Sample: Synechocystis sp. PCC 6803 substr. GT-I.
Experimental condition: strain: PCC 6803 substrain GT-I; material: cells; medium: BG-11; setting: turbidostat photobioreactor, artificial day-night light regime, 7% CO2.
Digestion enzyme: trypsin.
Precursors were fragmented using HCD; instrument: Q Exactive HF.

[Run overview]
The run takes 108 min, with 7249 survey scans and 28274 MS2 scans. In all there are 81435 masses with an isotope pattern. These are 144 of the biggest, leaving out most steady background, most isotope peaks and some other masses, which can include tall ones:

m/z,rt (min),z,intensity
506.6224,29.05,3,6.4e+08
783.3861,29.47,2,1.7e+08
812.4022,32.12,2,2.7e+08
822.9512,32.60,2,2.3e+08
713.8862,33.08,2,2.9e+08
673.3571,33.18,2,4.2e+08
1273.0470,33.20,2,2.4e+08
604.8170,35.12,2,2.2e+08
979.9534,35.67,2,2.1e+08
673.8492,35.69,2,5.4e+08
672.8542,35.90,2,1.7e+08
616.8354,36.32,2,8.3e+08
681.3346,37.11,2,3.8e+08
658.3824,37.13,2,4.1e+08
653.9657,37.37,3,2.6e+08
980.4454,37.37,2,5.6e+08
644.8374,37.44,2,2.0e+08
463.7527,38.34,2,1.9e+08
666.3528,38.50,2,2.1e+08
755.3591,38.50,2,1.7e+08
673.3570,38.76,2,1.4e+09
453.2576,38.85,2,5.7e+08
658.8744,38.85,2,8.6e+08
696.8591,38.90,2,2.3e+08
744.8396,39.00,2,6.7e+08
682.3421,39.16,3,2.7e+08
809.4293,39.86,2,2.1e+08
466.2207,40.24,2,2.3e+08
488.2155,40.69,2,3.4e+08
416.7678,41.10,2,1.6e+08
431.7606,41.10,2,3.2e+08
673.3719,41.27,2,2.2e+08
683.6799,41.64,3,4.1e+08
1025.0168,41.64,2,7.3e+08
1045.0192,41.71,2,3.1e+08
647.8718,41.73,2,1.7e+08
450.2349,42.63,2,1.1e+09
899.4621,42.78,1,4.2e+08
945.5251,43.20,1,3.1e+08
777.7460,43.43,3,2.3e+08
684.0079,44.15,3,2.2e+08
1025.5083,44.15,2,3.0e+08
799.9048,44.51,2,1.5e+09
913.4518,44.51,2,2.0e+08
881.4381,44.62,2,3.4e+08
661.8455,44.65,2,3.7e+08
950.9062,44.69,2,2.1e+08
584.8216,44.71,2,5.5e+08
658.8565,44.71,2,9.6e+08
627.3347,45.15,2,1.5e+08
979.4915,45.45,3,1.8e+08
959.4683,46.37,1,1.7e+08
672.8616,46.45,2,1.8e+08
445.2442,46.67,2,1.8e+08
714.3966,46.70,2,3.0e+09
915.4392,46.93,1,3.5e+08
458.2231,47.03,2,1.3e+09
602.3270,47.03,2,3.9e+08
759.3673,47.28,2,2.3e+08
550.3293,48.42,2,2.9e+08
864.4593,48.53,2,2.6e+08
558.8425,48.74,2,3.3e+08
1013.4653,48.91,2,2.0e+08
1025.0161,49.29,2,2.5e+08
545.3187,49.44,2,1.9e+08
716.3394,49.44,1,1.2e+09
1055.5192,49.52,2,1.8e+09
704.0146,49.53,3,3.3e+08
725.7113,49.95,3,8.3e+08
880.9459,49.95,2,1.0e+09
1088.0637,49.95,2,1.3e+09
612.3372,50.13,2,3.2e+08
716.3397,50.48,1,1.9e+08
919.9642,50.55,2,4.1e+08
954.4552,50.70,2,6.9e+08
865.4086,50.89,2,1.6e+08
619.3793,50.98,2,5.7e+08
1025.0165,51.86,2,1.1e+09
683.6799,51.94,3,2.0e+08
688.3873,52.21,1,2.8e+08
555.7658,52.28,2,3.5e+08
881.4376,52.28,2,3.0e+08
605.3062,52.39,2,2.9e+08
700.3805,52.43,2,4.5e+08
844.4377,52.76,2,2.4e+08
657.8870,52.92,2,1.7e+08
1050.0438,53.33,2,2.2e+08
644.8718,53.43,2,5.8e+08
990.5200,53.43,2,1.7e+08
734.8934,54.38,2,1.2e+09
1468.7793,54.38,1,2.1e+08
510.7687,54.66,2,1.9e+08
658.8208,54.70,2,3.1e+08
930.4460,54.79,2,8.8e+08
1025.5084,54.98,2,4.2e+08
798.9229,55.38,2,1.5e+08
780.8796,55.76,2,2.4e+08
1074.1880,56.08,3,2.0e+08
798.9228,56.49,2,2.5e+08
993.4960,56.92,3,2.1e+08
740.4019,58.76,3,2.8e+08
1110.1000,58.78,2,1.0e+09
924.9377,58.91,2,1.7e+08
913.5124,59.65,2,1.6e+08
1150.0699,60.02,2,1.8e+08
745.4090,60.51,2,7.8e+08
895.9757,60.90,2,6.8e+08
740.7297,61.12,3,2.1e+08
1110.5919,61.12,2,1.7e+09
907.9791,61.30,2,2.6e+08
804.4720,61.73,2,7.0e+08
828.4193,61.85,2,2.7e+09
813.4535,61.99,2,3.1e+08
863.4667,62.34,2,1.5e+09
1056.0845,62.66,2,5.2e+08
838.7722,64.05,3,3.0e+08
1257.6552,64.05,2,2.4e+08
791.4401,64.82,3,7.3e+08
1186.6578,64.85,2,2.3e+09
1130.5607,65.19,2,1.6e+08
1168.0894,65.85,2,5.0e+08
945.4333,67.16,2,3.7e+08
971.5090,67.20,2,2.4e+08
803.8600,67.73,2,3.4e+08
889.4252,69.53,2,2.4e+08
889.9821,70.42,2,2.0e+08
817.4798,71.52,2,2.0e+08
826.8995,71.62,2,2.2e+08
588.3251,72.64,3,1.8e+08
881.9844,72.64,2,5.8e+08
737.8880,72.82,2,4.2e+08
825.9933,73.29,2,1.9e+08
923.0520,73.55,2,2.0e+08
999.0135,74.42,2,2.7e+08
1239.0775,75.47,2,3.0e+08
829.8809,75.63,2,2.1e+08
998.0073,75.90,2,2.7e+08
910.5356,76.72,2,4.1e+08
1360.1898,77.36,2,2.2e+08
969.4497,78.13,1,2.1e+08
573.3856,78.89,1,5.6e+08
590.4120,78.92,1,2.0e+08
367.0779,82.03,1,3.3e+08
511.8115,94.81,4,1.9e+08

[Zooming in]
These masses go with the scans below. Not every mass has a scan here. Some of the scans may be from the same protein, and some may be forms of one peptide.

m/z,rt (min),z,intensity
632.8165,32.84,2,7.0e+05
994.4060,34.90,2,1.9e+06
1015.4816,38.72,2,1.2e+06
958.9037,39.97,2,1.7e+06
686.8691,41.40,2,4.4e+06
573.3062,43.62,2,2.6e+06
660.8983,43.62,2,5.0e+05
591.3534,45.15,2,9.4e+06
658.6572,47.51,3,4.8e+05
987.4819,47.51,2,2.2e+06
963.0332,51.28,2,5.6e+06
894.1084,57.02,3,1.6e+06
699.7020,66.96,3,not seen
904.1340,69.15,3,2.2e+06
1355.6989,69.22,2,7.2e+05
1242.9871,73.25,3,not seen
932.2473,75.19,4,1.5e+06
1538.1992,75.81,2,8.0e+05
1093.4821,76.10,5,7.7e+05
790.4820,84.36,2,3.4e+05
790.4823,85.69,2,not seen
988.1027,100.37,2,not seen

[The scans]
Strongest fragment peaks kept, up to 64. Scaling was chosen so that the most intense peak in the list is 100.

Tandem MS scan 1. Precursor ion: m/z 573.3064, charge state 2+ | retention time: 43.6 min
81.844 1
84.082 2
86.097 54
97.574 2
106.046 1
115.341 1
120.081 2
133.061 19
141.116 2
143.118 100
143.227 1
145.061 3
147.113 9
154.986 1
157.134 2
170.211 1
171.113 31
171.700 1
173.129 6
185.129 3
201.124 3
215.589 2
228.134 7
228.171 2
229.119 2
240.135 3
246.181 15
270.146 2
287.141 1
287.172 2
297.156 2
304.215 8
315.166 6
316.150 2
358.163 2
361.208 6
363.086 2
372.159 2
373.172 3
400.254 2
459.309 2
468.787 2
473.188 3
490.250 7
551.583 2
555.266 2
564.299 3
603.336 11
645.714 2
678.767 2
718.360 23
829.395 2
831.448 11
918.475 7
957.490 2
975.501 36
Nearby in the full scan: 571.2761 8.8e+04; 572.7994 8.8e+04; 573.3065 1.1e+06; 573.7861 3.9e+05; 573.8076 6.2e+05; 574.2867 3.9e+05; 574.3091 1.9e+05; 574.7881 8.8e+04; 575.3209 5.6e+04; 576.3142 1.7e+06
Explained peaks: 147.113 y1; 246.181 y2; 361.208 y3; 490.250 y4; 603.336 y5; 718.360 y6; 831.448 y7; 918.475 y8; 975.501 y9; 171.113 b2; 228.134 b3; 315.166 b4; 228.171 y2-H2O; 957.490 y9-H2O; 297.156 b4-H2O; 143.118 a2; 287.172 a4; 564.299 precursor-H2O 2+; 145.061 GS internal; 173.129 SL-CO internal; 201.124 SL internal; 229.119 LD internal; 316.150 SLD internal; 358.163 DIE internal; 373.172 GSLD internal; 473.188 DIED internal; 84.082 immonium K-NH3; 86.097 immonium L/I
Assignment: GLGSLDIEDVK - near certain

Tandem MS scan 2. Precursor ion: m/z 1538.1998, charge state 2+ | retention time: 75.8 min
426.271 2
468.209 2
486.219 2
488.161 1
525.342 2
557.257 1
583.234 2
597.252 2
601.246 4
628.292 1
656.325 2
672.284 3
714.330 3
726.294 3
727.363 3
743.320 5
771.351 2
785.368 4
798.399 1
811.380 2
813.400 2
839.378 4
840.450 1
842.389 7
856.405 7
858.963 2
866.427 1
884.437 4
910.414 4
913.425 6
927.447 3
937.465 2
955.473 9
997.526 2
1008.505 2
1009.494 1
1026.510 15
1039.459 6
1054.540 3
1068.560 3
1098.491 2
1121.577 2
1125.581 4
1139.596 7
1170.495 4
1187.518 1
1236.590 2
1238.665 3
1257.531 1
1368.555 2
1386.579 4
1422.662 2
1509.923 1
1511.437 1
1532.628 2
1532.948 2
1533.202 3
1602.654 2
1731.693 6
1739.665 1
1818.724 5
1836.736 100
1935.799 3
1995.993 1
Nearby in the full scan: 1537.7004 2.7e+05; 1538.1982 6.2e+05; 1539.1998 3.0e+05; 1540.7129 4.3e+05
Explained peaks: 1739.665 y16; 1836.736 y17; 1935.799 y18; 601.246 b6; 714.330 b7; 785.368 b8; 856.405 b9; 955.473 b10; 1026.510 b11; 1139.596 b12; 1238.665 b13; 1818.724 y17-H2O; 583.234 b6-H2O; 937.465 b10-H2O; 1008.505 b11-H2O; 1121.577 b12-H2O; 468.209 PPSGE internal; 597.252 PPSGEE internal
Assignment: LDADDAIAAVALVPPSGEEELAEMSESEES selected as M+1 - very likely

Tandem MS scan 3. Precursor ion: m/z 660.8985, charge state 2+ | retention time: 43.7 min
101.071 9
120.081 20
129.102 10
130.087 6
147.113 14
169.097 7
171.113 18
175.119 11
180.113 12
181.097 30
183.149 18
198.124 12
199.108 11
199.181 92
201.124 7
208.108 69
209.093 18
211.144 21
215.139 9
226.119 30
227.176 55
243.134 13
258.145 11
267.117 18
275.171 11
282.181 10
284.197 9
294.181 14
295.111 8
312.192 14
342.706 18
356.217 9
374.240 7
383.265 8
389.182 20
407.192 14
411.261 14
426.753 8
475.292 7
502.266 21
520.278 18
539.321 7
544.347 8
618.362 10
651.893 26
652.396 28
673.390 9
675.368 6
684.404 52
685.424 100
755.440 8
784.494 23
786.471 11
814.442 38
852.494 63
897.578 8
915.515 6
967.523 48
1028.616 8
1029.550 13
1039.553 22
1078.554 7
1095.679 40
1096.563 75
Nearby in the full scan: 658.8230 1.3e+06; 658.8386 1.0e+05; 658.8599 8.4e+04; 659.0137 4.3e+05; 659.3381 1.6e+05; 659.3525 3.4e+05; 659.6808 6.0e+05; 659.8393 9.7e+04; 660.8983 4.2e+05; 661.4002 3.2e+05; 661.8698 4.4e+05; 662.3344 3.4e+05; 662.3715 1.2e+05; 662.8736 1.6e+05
Explained peaks: 147.113 y1; 275.171 y2; 374.240 y3; 475.292 y4; 685.424 y6; 784.494 y7; 897.578 y8; 1095.679 y10; 226.119 b2; 129.102 y1-H2O; 130.087 y1-NH3; 258.145 y2-NH3; 208.108 b2-H2O; 209.093 b2-NH3; 407.192 b4-NH3; 520.278 b5-NH3; 618.362 b6-H2O; 1028.616 b10-H2O; 101.071 a1; 198.124 a2; 651.893 precursor-H2O 2+; 294.181 PTL-H2O internal; 312.192 PTL internal; 411.261 PTLV internal; 539.321 PLTVQ internal; 652.396 precursor-H2O 2+ 13C
Assignment: QPPTLVPLTVQK - near certain

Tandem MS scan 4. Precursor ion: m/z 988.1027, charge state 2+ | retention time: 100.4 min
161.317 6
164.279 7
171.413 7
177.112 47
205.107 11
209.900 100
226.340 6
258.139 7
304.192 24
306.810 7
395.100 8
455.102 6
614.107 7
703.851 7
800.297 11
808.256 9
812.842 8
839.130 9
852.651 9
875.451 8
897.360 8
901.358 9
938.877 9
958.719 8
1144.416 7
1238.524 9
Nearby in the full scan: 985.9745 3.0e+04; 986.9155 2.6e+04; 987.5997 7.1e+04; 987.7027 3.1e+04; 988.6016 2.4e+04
Explained peaks: no ion series assigned
Assignment: unassigned

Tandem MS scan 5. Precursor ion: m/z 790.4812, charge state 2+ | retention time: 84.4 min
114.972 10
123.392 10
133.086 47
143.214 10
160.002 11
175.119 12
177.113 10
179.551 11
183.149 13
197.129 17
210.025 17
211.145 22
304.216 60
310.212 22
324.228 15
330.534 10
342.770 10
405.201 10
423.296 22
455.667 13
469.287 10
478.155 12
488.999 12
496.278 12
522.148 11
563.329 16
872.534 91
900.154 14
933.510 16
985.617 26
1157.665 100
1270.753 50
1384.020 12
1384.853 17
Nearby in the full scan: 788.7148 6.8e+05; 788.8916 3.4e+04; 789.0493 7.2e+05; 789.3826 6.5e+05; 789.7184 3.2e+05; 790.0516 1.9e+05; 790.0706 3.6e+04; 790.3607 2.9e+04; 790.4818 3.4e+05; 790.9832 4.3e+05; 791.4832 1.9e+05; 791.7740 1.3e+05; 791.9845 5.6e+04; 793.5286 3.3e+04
Explained peaks: 175.119 y1; 563.329 y5; 872.534 y8; 985.617 y9; 1157.665 y11; 1270.753 y12; 197.129 b2; 310.212 b3; 423.296 b4; 183.149 PI-CO internal; 211.145 PI internal; 324.228 PIL internal; 496.278 PILGD internal
Assignment: VPILGDLPVIGALFR - near certain

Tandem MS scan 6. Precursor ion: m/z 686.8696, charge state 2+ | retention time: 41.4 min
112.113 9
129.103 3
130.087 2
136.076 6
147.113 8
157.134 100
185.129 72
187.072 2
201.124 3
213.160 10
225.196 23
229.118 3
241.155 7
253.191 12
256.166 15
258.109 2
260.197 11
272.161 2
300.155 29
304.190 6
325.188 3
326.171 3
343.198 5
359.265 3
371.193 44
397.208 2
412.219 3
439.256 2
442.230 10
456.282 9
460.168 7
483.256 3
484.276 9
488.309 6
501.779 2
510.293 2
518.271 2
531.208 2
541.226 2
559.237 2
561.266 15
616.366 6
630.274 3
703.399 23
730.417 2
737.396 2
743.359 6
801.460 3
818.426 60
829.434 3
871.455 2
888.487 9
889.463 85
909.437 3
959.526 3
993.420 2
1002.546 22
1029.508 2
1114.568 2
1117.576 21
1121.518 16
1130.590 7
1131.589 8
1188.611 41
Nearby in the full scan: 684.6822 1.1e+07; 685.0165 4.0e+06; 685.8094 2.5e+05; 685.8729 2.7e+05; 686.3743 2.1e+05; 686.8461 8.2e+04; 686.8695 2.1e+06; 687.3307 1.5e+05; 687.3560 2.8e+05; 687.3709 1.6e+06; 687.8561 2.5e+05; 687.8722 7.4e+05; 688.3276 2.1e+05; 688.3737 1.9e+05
Explained peaks: 147.113 y1; 260.197 y2; 359.265 y3; 488.309 y4; 616.366 y5; 703.399 y6; 818.426 y7; 889.463 y8; 1002.546 y9; 501.779 y9 2+; 1117.576 y10; 1188.611 y11; 185.129 b2; 256.166 b3; 371.193 b4; 484.276 b5; 129.103 y1-H2O; 130.087 y1-NH3; 343.198 y6-H2O 2+; 871.455 y8-H2O; 157.134 a2; 456.282 a5; 187.072 AD internal; 201.124 DL-CO internal; 213.160 VL internal; 229.118 DL internal; 258.109 QE internal; 300.155 IAD internal; 460.168 N[+0.9840]SQE internal
Assignment: AIADLAN[+0.9840]SQEVLK - near certain

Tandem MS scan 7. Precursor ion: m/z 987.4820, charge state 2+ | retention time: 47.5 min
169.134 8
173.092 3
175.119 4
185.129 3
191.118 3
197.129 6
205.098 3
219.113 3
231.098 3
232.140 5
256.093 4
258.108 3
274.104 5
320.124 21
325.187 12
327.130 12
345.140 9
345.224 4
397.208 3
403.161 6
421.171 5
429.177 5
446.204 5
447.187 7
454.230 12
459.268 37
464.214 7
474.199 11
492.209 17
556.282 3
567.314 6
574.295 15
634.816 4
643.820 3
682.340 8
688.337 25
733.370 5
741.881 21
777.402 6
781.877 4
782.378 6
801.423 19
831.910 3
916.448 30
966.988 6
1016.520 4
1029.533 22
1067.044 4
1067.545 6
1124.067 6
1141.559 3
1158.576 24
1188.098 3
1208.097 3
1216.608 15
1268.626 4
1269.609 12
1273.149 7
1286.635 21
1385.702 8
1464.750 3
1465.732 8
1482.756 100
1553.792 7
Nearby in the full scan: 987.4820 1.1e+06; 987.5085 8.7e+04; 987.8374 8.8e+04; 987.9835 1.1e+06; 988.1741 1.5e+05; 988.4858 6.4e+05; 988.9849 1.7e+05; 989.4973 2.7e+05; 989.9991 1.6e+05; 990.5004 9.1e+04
Explained peaks: 175.119 y1; 232.140 y2; 345.224 y3; 459.268 y4; 574.295 y5; 801.423 y7; 916.448 y8; 1029.533 y9; 1158.576 y10; 643.820 y11 2+; 1385.702 y12; 1482.756 y13; 741.881 y13 2+; 1553.792 y14; 777.402 y14 2+; 205.098 b2; 320.124 b3; 421.171 b4; 492.209 b5; 688.337 b7; 1286.635 b12; 1141.559 y10-NH3; 634.816 y11-H2O 2+; 1464.750 y13-H2O; 1465.732 y13-NH3; 733.370 y13-NH3 2+; 403.161 b4-H2O; 474.199 b5-H2O; 1268.626 b12-H2O; 1269.609 b12-NH3; 464.214 a5; 169.134 PV-CO internal; 173.092 TA internal; 197.129 PV internal; 256.093 GDT-H2O internal; 258.108 QE internal; 274.104 GDT internal; 325.187 PVQ internal; 345.140 GDTA internal; 454.230 PVQE internal; 567.314 PVQEI internal; 682.340 PVQEID internal
Assignment: FGDTAPVQEIDINN[+0.9840]NLGR - very likely or FGDTAPVQEIDINNN[+0.9840]LGR - long shot

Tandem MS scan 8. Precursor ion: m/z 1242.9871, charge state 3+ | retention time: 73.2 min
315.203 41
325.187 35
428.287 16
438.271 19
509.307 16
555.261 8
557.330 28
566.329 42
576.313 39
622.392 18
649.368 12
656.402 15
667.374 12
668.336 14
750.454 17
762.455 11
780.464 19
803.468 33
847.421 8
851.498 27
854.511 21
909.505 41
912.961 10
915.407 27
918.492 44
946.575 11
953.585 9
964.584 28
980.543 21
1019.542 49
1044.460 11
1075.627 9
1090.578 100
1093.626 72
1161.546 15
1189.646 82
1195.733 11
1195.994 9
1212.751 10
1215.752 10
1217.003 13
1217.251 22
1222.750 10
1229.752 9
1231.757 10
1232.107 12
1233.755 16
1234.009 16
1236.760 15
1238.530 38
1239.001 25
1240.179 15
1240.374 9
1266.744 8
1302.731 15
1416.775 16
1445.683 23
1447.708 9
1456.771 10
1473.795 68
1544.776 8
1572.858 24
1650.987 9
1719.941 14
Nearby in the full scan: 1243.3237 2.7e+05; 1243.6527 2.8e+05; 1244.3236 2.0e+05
Explained peaks: 315.203 y3; 428.287 y4; 557.330 y5; 656.402 y6; 803.468 y7; 918.492 y8; 1019.542 y9; 1090.578 y10; 1189.646 y11; 1302.731 y12; 1416.775 y13; 1473.795 y14; 1572.858 y15; 1719.941 y16; 509.307 b5; 622.392 b6; 750.454 b7; 851.498 b8; 964.584 b9; 1093.626 b10; 1456.771 y14-NH3; 1544.776 y29-NH3 2+; 946.575 b9-H2O; 325.187 PVQ internal; 438.271 IPVQ internal; 566.329 PVQLQ internal; 667.374 PVQLQT internal
Assignment: AIPVQLQTLEPSSVVDSNEFVGNLVATN[+0.9840]FVELAPK - near certain

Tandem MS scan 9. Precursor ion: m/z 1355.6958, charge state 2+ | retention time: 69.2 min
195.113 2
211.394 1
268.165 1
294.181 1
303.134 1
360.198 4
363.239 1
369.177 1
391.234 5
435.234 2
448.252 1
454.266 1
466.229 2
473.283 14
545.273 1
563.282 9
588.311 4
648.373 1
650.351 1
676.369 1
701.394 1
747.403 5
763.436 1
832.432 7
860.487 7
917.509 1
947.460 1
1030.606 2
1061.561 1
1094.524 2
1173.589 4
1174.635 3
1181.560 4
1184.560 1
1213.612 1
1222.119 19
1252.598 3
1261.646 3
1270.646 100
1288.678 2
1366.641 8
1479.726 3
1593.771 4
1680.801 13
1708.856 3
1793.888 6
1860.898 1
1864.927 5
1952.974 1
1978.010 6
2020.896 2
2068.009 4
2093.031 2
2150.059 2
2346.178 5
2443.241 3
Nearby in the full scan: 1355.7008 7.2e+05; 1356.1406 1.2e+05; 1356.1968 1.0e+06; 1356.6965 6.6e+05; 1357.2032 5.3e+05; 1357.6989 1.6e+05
Explained peaks: 360.198 y3; 473.283 y4; 588.311 y5; 701.394 y6; 832.432 y7; 947.460 y8; 1094.524 y9; 1181.560 y10; 1252.598 y11; 1366.641 y12; 1479.726 y13; 1593.771 y14; 1680.801 y15; 1793.888 y16; 1864.927 y17; 1978.010 y18; 2093.031 y19; 2150.059 y20; 2346.178 y22; 1173.589 y22 2+; 2443.241 y23; 1222.119 y23 2+; 1270.646 y24 2+; 268.165 b3; 917.509 b10; 1213.612 y23-NH3 2+; 1261.646 y24-H2O 2+; 195.113 PP internal; 294.181 VPP internal; 369.177 PVGD internal; 391.234 VPPP internal; 448.252 PPPVG internal; 466.229 PPVGD internal; 563.282 PPPVGD internal
Assignment: AVPPPVGDLAISNINASFDMIDLGQR - near certain

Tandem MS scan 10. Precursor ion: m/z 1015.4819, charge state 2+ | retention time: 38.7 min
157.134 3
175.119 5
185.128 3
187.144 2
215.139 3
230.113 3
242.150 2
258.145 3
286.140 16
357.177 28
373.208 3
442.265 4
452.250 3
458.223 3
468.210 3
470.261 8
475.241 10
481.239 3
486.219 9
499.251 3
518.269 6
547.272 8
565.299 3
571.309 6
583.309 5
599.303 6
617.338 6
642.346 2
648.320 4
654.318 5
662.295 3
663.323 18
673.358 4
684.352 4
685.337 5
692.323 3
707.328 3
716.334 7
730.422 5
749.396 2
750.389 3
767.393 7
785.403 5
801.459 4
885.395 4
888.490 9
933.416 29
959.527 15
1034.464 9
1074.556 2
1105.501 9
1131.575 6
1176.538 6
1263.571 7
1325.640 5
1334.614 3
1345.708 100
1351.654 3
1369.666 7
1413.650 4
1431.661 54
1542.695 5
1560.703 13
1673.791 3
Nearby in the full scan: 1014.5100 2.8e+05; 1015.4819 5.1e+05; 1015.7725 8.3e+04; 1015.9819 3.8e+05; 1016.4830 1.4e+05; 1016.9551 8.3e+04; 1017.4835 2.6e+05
Explained peaks: 373.208 y3; 547.272 y5; 662.295 y6; 933.416 y9; 1034.464 y10; 1105.501 y11; 1176.538 y12; 1263.571 y13; 1334.614 y14; 1431.661 y15; 716.334 y15 2+; 1560.703 y16; 1673.791 y17; 286.140 b3; 357.177 b4; 470.261 b5; 599.303 b6; 767.393 b8; 1413.650 y15-H2O; 707.328 y15-H2O 2+; 1542.695 y16-H2O; 452.250 b5-H2O; 258.145 a3; 442.265 a5; 571.309 a6; 157.134 IA-CO internal; 185.128 IA internal; 230.113 ASA internal; 242.150 GIA internal; 499.251 PASAAT internal
Assignment: DGIAIEPASAATPSSN[+0.9840]SSPEK - near certain

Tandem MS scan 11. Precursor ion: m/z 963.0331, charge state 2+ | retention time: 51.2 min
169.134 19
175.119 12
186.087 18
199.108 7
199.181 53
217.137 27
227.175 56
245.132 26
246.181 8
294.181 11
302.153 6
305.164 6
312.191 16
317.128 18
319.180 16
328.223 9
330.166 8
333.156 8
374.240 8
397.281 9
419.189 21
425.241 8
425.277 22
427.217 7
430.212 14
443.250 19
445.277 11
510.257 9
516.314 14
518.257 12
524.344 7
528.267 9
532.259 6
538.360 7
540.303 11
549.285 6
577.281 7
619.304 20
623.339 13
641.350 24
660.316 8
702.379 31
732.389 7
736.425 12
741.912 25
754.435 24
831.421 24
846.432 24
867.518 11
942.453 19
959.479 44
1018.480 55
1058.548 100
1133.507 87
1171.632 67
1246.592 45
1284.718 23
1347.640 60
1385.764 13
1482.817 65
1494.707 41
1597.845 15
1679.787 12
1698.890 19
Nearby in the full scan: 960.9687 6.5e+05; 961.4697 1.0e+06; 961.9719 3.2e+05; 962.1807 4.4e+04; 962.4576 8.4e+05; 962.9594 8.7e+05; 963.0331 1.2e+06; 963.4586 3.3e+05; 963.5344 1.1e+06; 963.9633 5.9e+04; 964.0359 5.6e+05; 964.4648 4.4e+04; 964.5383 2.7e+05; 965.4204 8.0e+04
Explained peaks: 246.181 y2; 374.240 y3; 445.277 y4; 516.314 y5; 702.379 y7; 831.421 y8; 959.479 y9; 1058.548 y10; 1171.632 y11; 1284.718 y12; 1385.764 y13; 1482.817 y14; 741.912 y14 2+; 1597.845 y15; 1698.890 y16; 227.175 b2; 328.223 b3; 443.250 b4; 540.303 b5; 641.350 b6; 754.435 b7; 867.518 b8; 942.453 y9-NH3; 425.241 b4-H2O; 623.339 b6-H2O; 736.425 b7-H2O; 199.181 a2; 199.108 PT internal; 294.181 PTL-H2O internal; 312.191 PTL internal; 330.166 LTD internal; 425.277 PTLI internal; 427.217 LTDP internal; 524.344 PTLIV internal
Assignment: ILTDPTLIVQEGEAAQVK - near certain

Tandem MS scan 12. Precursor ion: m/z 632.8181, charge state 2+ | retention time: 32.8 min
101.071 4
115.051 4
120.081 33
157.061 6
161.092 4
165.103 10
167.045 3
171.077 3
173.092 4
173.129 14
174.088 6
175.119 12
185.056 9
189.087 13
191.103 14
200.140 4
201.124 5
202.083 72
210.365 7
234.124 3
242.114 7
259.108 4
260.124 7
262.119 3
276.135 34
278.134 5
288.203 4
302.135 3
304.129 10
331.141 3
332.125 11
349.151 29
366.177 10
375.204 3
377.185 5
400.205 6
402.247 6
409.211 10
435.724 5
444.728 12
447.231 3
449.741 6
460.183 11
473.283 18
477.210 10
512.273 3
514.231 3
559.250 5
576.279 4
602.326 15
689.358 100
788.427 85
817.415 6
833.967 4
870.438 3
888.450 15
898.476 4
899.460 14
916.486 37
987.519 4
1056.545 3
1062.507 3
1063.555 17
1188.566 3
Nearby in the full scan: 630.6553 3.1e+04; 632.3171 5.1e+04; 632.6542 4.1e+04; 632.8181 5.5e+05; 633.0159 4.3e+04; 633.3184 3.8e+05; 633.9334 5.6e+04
Explained peaks: 175.119 y1; 288.203 y2; 402.247 y3; 473.283 y4; 602.326 y5; 689.358 y6; 788.427 y7; 916.486 y8; 1063.555 y9; 202.083 b2; 349.151 b3; 477.210 b4; 576.279 b5; 898.476 y8-H2O; 899.460 y8-NH3; 449.741 y8-H2O 2+; 185.056 b2-NH3; 331.141 b3-H2O; 332.125 b3-NH3; 460.183 b4-NH3; 559.250 b5-NH3; 174.088 a2; 234.124 NF-CO internal; 262.119 NF internal; 276.135 FQ internal; 375.204 FQV internal; 101.071 immonium Q; 120.081 immonium F
Assignment: SNFQVSEANLR - near certain

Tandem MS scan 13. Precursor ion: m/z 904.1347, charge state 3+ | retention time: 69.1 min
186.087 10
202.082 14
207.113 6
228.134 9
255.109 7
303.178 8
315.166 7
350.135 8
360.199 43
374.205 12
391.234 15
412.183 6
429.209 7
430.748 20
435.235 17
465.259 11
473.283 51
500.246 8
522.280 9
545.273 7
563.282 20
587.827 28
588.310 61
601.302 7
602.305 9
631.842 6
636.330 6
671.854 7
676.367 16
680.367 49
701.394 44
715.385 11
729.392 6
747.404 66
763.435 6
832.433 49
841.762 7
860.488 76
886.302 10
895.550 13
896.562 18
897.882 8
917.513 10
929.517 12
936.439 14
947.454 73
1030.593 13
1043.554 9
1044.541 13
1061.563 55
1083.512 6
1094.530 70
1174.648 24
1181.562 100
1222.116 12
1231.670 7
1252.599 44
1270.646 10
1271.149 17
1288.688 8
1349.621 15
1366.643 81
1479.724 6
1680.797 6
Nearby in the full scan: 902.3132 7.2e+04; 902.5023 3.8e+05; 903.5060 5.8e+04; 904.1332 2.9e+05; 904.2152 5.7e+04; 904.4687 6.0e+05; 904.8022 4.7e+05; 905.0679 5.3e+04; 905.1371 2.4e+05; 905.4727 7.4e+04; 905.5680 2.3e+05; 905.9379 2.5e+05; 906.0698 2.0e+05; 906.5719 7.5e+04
The same neutral mass as scan 9, in a different charge state and at about the same time. Shared peaks include that scan's y9, y10, y11, y12, y13, y15, y23 2+ and y24 2+.
Explained peaks: 303.178 y2; 360.199 y3; 473.283 y4; 588.310 y5; 701.394 y6; 832.433 y7; 947.454 y8; 1094.530 y9; 1181.562 y10; 1252.599 y11; 1366.643 y12; 1479.724 y13; 1680.797 y15; 1222.116 y23 2+; 1270.646 y24 2+; 917.513 b10; 1030.593 b11; 1231.670 b13; 1349.621 y12-NH3; 715.385 b8-H2O; 186.087 NA internal; 202.082 SN internal; 228.134 NI internal; 315.166 ISN internal; 350.135 SFD internal; 391.234 VPPP internal; 429.209 SNIN internal; 563.282 PPPVGD internal; 1271.149 y24 2+ 13C
Assignment: AVPPPVGDLAISNINASFDMIDLGQR - near certain

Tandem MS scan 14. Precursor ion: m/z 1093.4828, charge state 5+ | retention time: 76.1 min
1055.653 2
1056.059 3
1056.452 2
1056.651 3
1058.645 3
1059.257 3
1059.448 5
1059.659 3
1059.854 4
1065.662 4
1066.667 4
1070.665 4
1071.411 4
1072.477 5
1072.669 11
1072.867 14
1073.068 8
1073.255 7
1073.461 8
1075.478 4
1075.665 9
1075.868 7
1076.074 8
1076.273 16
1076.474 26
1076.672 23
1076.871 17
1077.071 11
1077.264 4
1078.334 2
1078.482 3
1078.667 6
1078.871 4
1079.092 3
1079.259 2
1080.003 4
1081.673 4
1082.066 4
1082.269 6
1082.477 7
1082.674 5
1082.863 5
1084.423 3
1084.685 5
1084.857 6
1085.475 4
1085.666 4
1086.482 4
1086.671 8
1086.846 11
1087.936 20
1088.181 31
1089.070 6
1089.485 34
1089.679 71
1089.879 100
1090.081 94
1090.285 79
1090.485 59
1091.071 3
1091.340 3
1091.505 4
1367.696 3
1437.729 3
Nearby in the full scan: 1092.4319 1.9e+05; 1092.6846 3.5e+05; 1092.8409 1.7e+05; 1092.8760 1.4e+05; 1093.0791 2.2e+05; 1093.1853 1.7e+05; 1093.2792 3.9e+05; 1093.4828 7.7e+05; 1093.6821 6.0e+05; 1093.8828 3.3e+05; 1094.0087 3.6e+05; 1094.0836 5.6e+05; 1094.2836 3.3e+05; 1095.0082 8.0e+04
Explained peaks: no ion series assigned
Assignment: no reliable match

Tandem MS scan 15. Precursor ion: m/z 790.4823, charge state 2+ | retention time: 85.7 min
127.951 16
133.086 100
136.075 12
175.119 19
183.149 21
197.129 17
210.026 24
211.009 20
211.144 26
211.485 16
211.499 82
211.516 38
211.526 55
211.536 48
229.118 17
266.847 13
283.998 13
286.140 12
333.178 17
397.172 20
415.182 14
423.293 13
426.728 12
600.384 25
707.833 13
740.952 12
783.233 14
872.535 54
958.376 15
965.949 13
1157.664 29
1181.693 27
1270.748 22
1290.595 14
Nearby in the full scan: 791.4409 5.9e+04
The same precursor as scan 5. Shared peaks include that scan's b2, b4, y1, y8, y11 and y12.
Explained peaks: 175.119 y1; 872.535 y8; 1157.664 y11; 1270.748 y12; 740.952 y14 2+; 197.129 b2; 423.293 b4
Assignment: VPILGDLPVIGALFR - very likely

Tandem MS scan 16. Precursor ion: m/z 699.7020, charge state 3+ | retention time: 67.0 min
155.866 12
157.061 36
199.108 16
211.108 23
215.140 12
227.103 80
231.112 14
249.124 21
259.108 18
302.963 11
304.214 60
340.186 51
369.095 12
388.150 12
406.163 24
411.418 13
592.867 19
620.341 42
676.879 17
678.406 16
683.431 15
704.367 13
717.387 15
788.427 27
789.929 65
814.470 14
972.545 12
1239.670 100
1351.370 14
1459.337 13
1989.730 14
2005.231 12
Explained peaks: 1239.670 y10; 620.341 y10 2+; 676.879 y11 2+; 789.929 y13 2+; 406.163 b3; 259.108 b2-H2O; 388.150 b3-H2O; 249.124 a2; 340.186 EIP internal
Assignment: EFEIPELPSEIYSIFRK - very likely

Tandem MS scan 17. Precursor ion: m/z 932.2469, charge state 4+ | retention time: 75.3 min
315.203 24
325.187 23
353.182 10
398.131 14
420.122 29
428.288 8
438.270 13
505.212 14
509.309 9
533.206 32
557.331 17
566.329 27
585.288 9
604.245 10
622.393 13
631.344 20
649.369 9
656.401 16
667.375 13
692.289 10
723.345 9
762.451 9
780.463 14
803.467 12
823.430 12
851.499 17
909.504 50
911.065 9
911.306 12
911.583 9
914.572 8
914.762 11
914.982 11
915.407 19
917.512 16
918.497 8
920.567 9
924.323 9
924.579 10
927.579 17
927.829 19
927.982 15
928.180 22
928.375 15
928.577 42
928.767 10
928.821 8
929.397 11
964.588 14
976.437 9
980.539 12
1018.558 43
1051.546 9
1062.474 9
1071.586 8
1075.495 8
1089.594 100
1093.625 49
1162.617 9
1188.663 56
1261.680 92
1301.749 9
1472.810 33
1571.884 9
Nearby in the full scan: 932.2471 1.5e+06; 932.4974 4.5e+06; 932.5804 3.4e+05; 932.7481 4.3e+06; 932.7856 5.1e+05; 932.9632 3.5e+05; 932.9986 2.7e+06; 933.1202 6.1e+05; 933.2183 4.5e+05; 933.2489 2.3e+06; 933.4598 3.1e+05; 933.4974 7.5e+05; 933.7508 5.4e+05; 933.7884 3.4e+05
Compared with scan 8, the neutral mass is about 0.98 Da lighter. The peaks in common include scan 8's b8, b9, b10, y3, y4, y5, y6 and y7. Moved by the same mass: scan 8's y8 to 917.512, y9 to 1018.558, y10 to 1089.594, y11 to 1188.663, y12 to 1301.749.
Explained peaks: 315.203 y3; 428.288 y4; 557.331 y5; 656.401 y6; 803.467 y7; 917.512 y8; 1018.558 y9; 1089.594 y10; 1188.663 y11; 1301.749 y12; 1472.810 y14; 1571.884 y15; 509.309 b5; 622.393 b6; 851.499 b8; 964.588 b9; 1093.625 b10; 1071.586 y10-H2O; 927.982 precursor-NH3 4+; 325.187 PVQ internal; 438.270 IPVQ internal; 566.329 PVQLQ internal; 585.288 PSSVVD internal; 667.375 PVQLQT internal
Assignment: AIPVQLQTLEPSSVVDSNEFVGNLVATNFVELAPK - near certain

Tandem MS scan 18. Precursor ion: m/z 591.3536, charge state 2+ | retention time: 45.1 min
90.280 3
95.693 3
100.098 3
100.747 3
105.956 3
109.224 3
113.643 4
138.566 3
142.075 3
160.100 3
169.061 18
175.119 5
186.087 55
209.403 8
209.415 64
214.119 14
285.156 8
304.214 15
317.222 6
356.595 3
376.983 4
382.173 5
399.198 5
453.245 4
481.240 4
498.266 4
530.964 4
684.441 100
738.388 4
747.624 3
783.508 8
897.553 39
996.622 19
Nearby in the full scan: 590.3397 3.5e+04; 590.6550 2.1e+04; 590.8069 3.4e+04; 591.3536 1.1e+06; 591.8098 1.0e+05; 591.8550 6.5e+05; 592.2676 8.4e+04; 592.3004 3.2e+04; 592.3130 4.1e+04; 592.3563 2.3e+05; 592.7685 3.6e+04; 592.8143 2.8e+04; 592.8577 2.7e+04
Explained peaks: 175.119 y1; 684.441 y6; 783.508 y7; 897.553 y8; 996.622 y9; 186.087 b2; 285.156 b3; 399.198 b4; 498.266 b5; 169.061 b2-NH3; 382.173 b4-NH3; 481.240 b5-NH3; 214.119 VN internal
Assignment: GQVNVPSLVLR - near certain

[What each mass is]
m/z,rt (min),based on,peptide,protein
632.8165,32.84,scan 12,SNFQVSEANLR,Sll0180 protein (Q55776)
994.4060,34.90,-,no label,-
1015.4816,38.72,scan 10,DGIAIEPASAATPSSN[+0.9840]SSPEK,Sll0180 protein (Q55776)
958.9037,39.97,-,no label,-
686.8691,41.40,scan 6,AIADLAN[+0.9840]SQEVLK,Sll0180 protein (Q55776)
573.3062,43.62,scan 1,GLGSLDIEDVK,Sll0441 protein (P74688)
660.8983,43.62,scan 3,QPPTLVPLTVQK,gspD
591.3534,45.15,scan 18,GQVNVPSLVLR,gspD
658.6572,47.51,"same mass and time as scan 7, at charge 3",FGDTAPVQEIDINN[+0.9840]NLGR (site uncertain),gspD
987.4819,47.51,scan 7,FGDTAPVQEIDINN[+0.9840]NLGR (site uncertain),gspD
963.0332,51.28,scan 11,ILTDPTLIVQEGEAAQVK,gspD
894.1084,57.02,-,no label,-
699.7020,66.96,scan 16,EFEIPELPSEIYSIFRK,Sll0441 protein (P74688)
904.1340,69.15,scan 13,AVPPPVGDLAISNINASFDMIDLGQR,gspD
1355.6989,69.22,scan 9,AVPPPVGDLAISNINASFDMIDLGQR,gspD
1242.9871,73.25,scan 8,AIPVQLQTLEPSSVVDSNEFVGNLVATN[+0.9840]FVELAPK,Sll0180 protein (Q55776)
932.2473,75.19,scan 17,AIPVQLQTLEPSSVVDSNEFVGNLVATNFVELAPK,Sll0180 protein (Q55776)
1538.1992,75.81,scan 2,LDADDAIAAVALVPPSGEEELAEMSESEES selected as M+1,gyrA
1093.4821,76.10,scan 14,no label,-
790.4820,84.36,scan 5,VPILGDLPVIGALFR,gspD
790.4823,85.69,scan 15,VPILGDLPVIGALFR,gspD
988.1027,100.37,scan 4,no label,-

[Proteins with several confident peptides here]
- Scans 1 and 16: 2 peptides of Sll0441 protein (sll0441, P74688). These scans cover residues 67-77 and 231-247 of its 460 residues.
- Scans 3, 5, 7, 9, 11, 13, 15 and 18: 6 peptides of General secretion pathway protein D (gspD, P74189). These scans cover residues 186-222, 365-376, 467-484, 588-605 and 718-732 of its 785 residues.
- Scans 6, 8, 10, 12 and 17: 4 peptides of Sll0180 protein (sll0180, Q55776). These scans cover residues 36-70, 116-126, 149-161 and 476-496 of its 501 residues.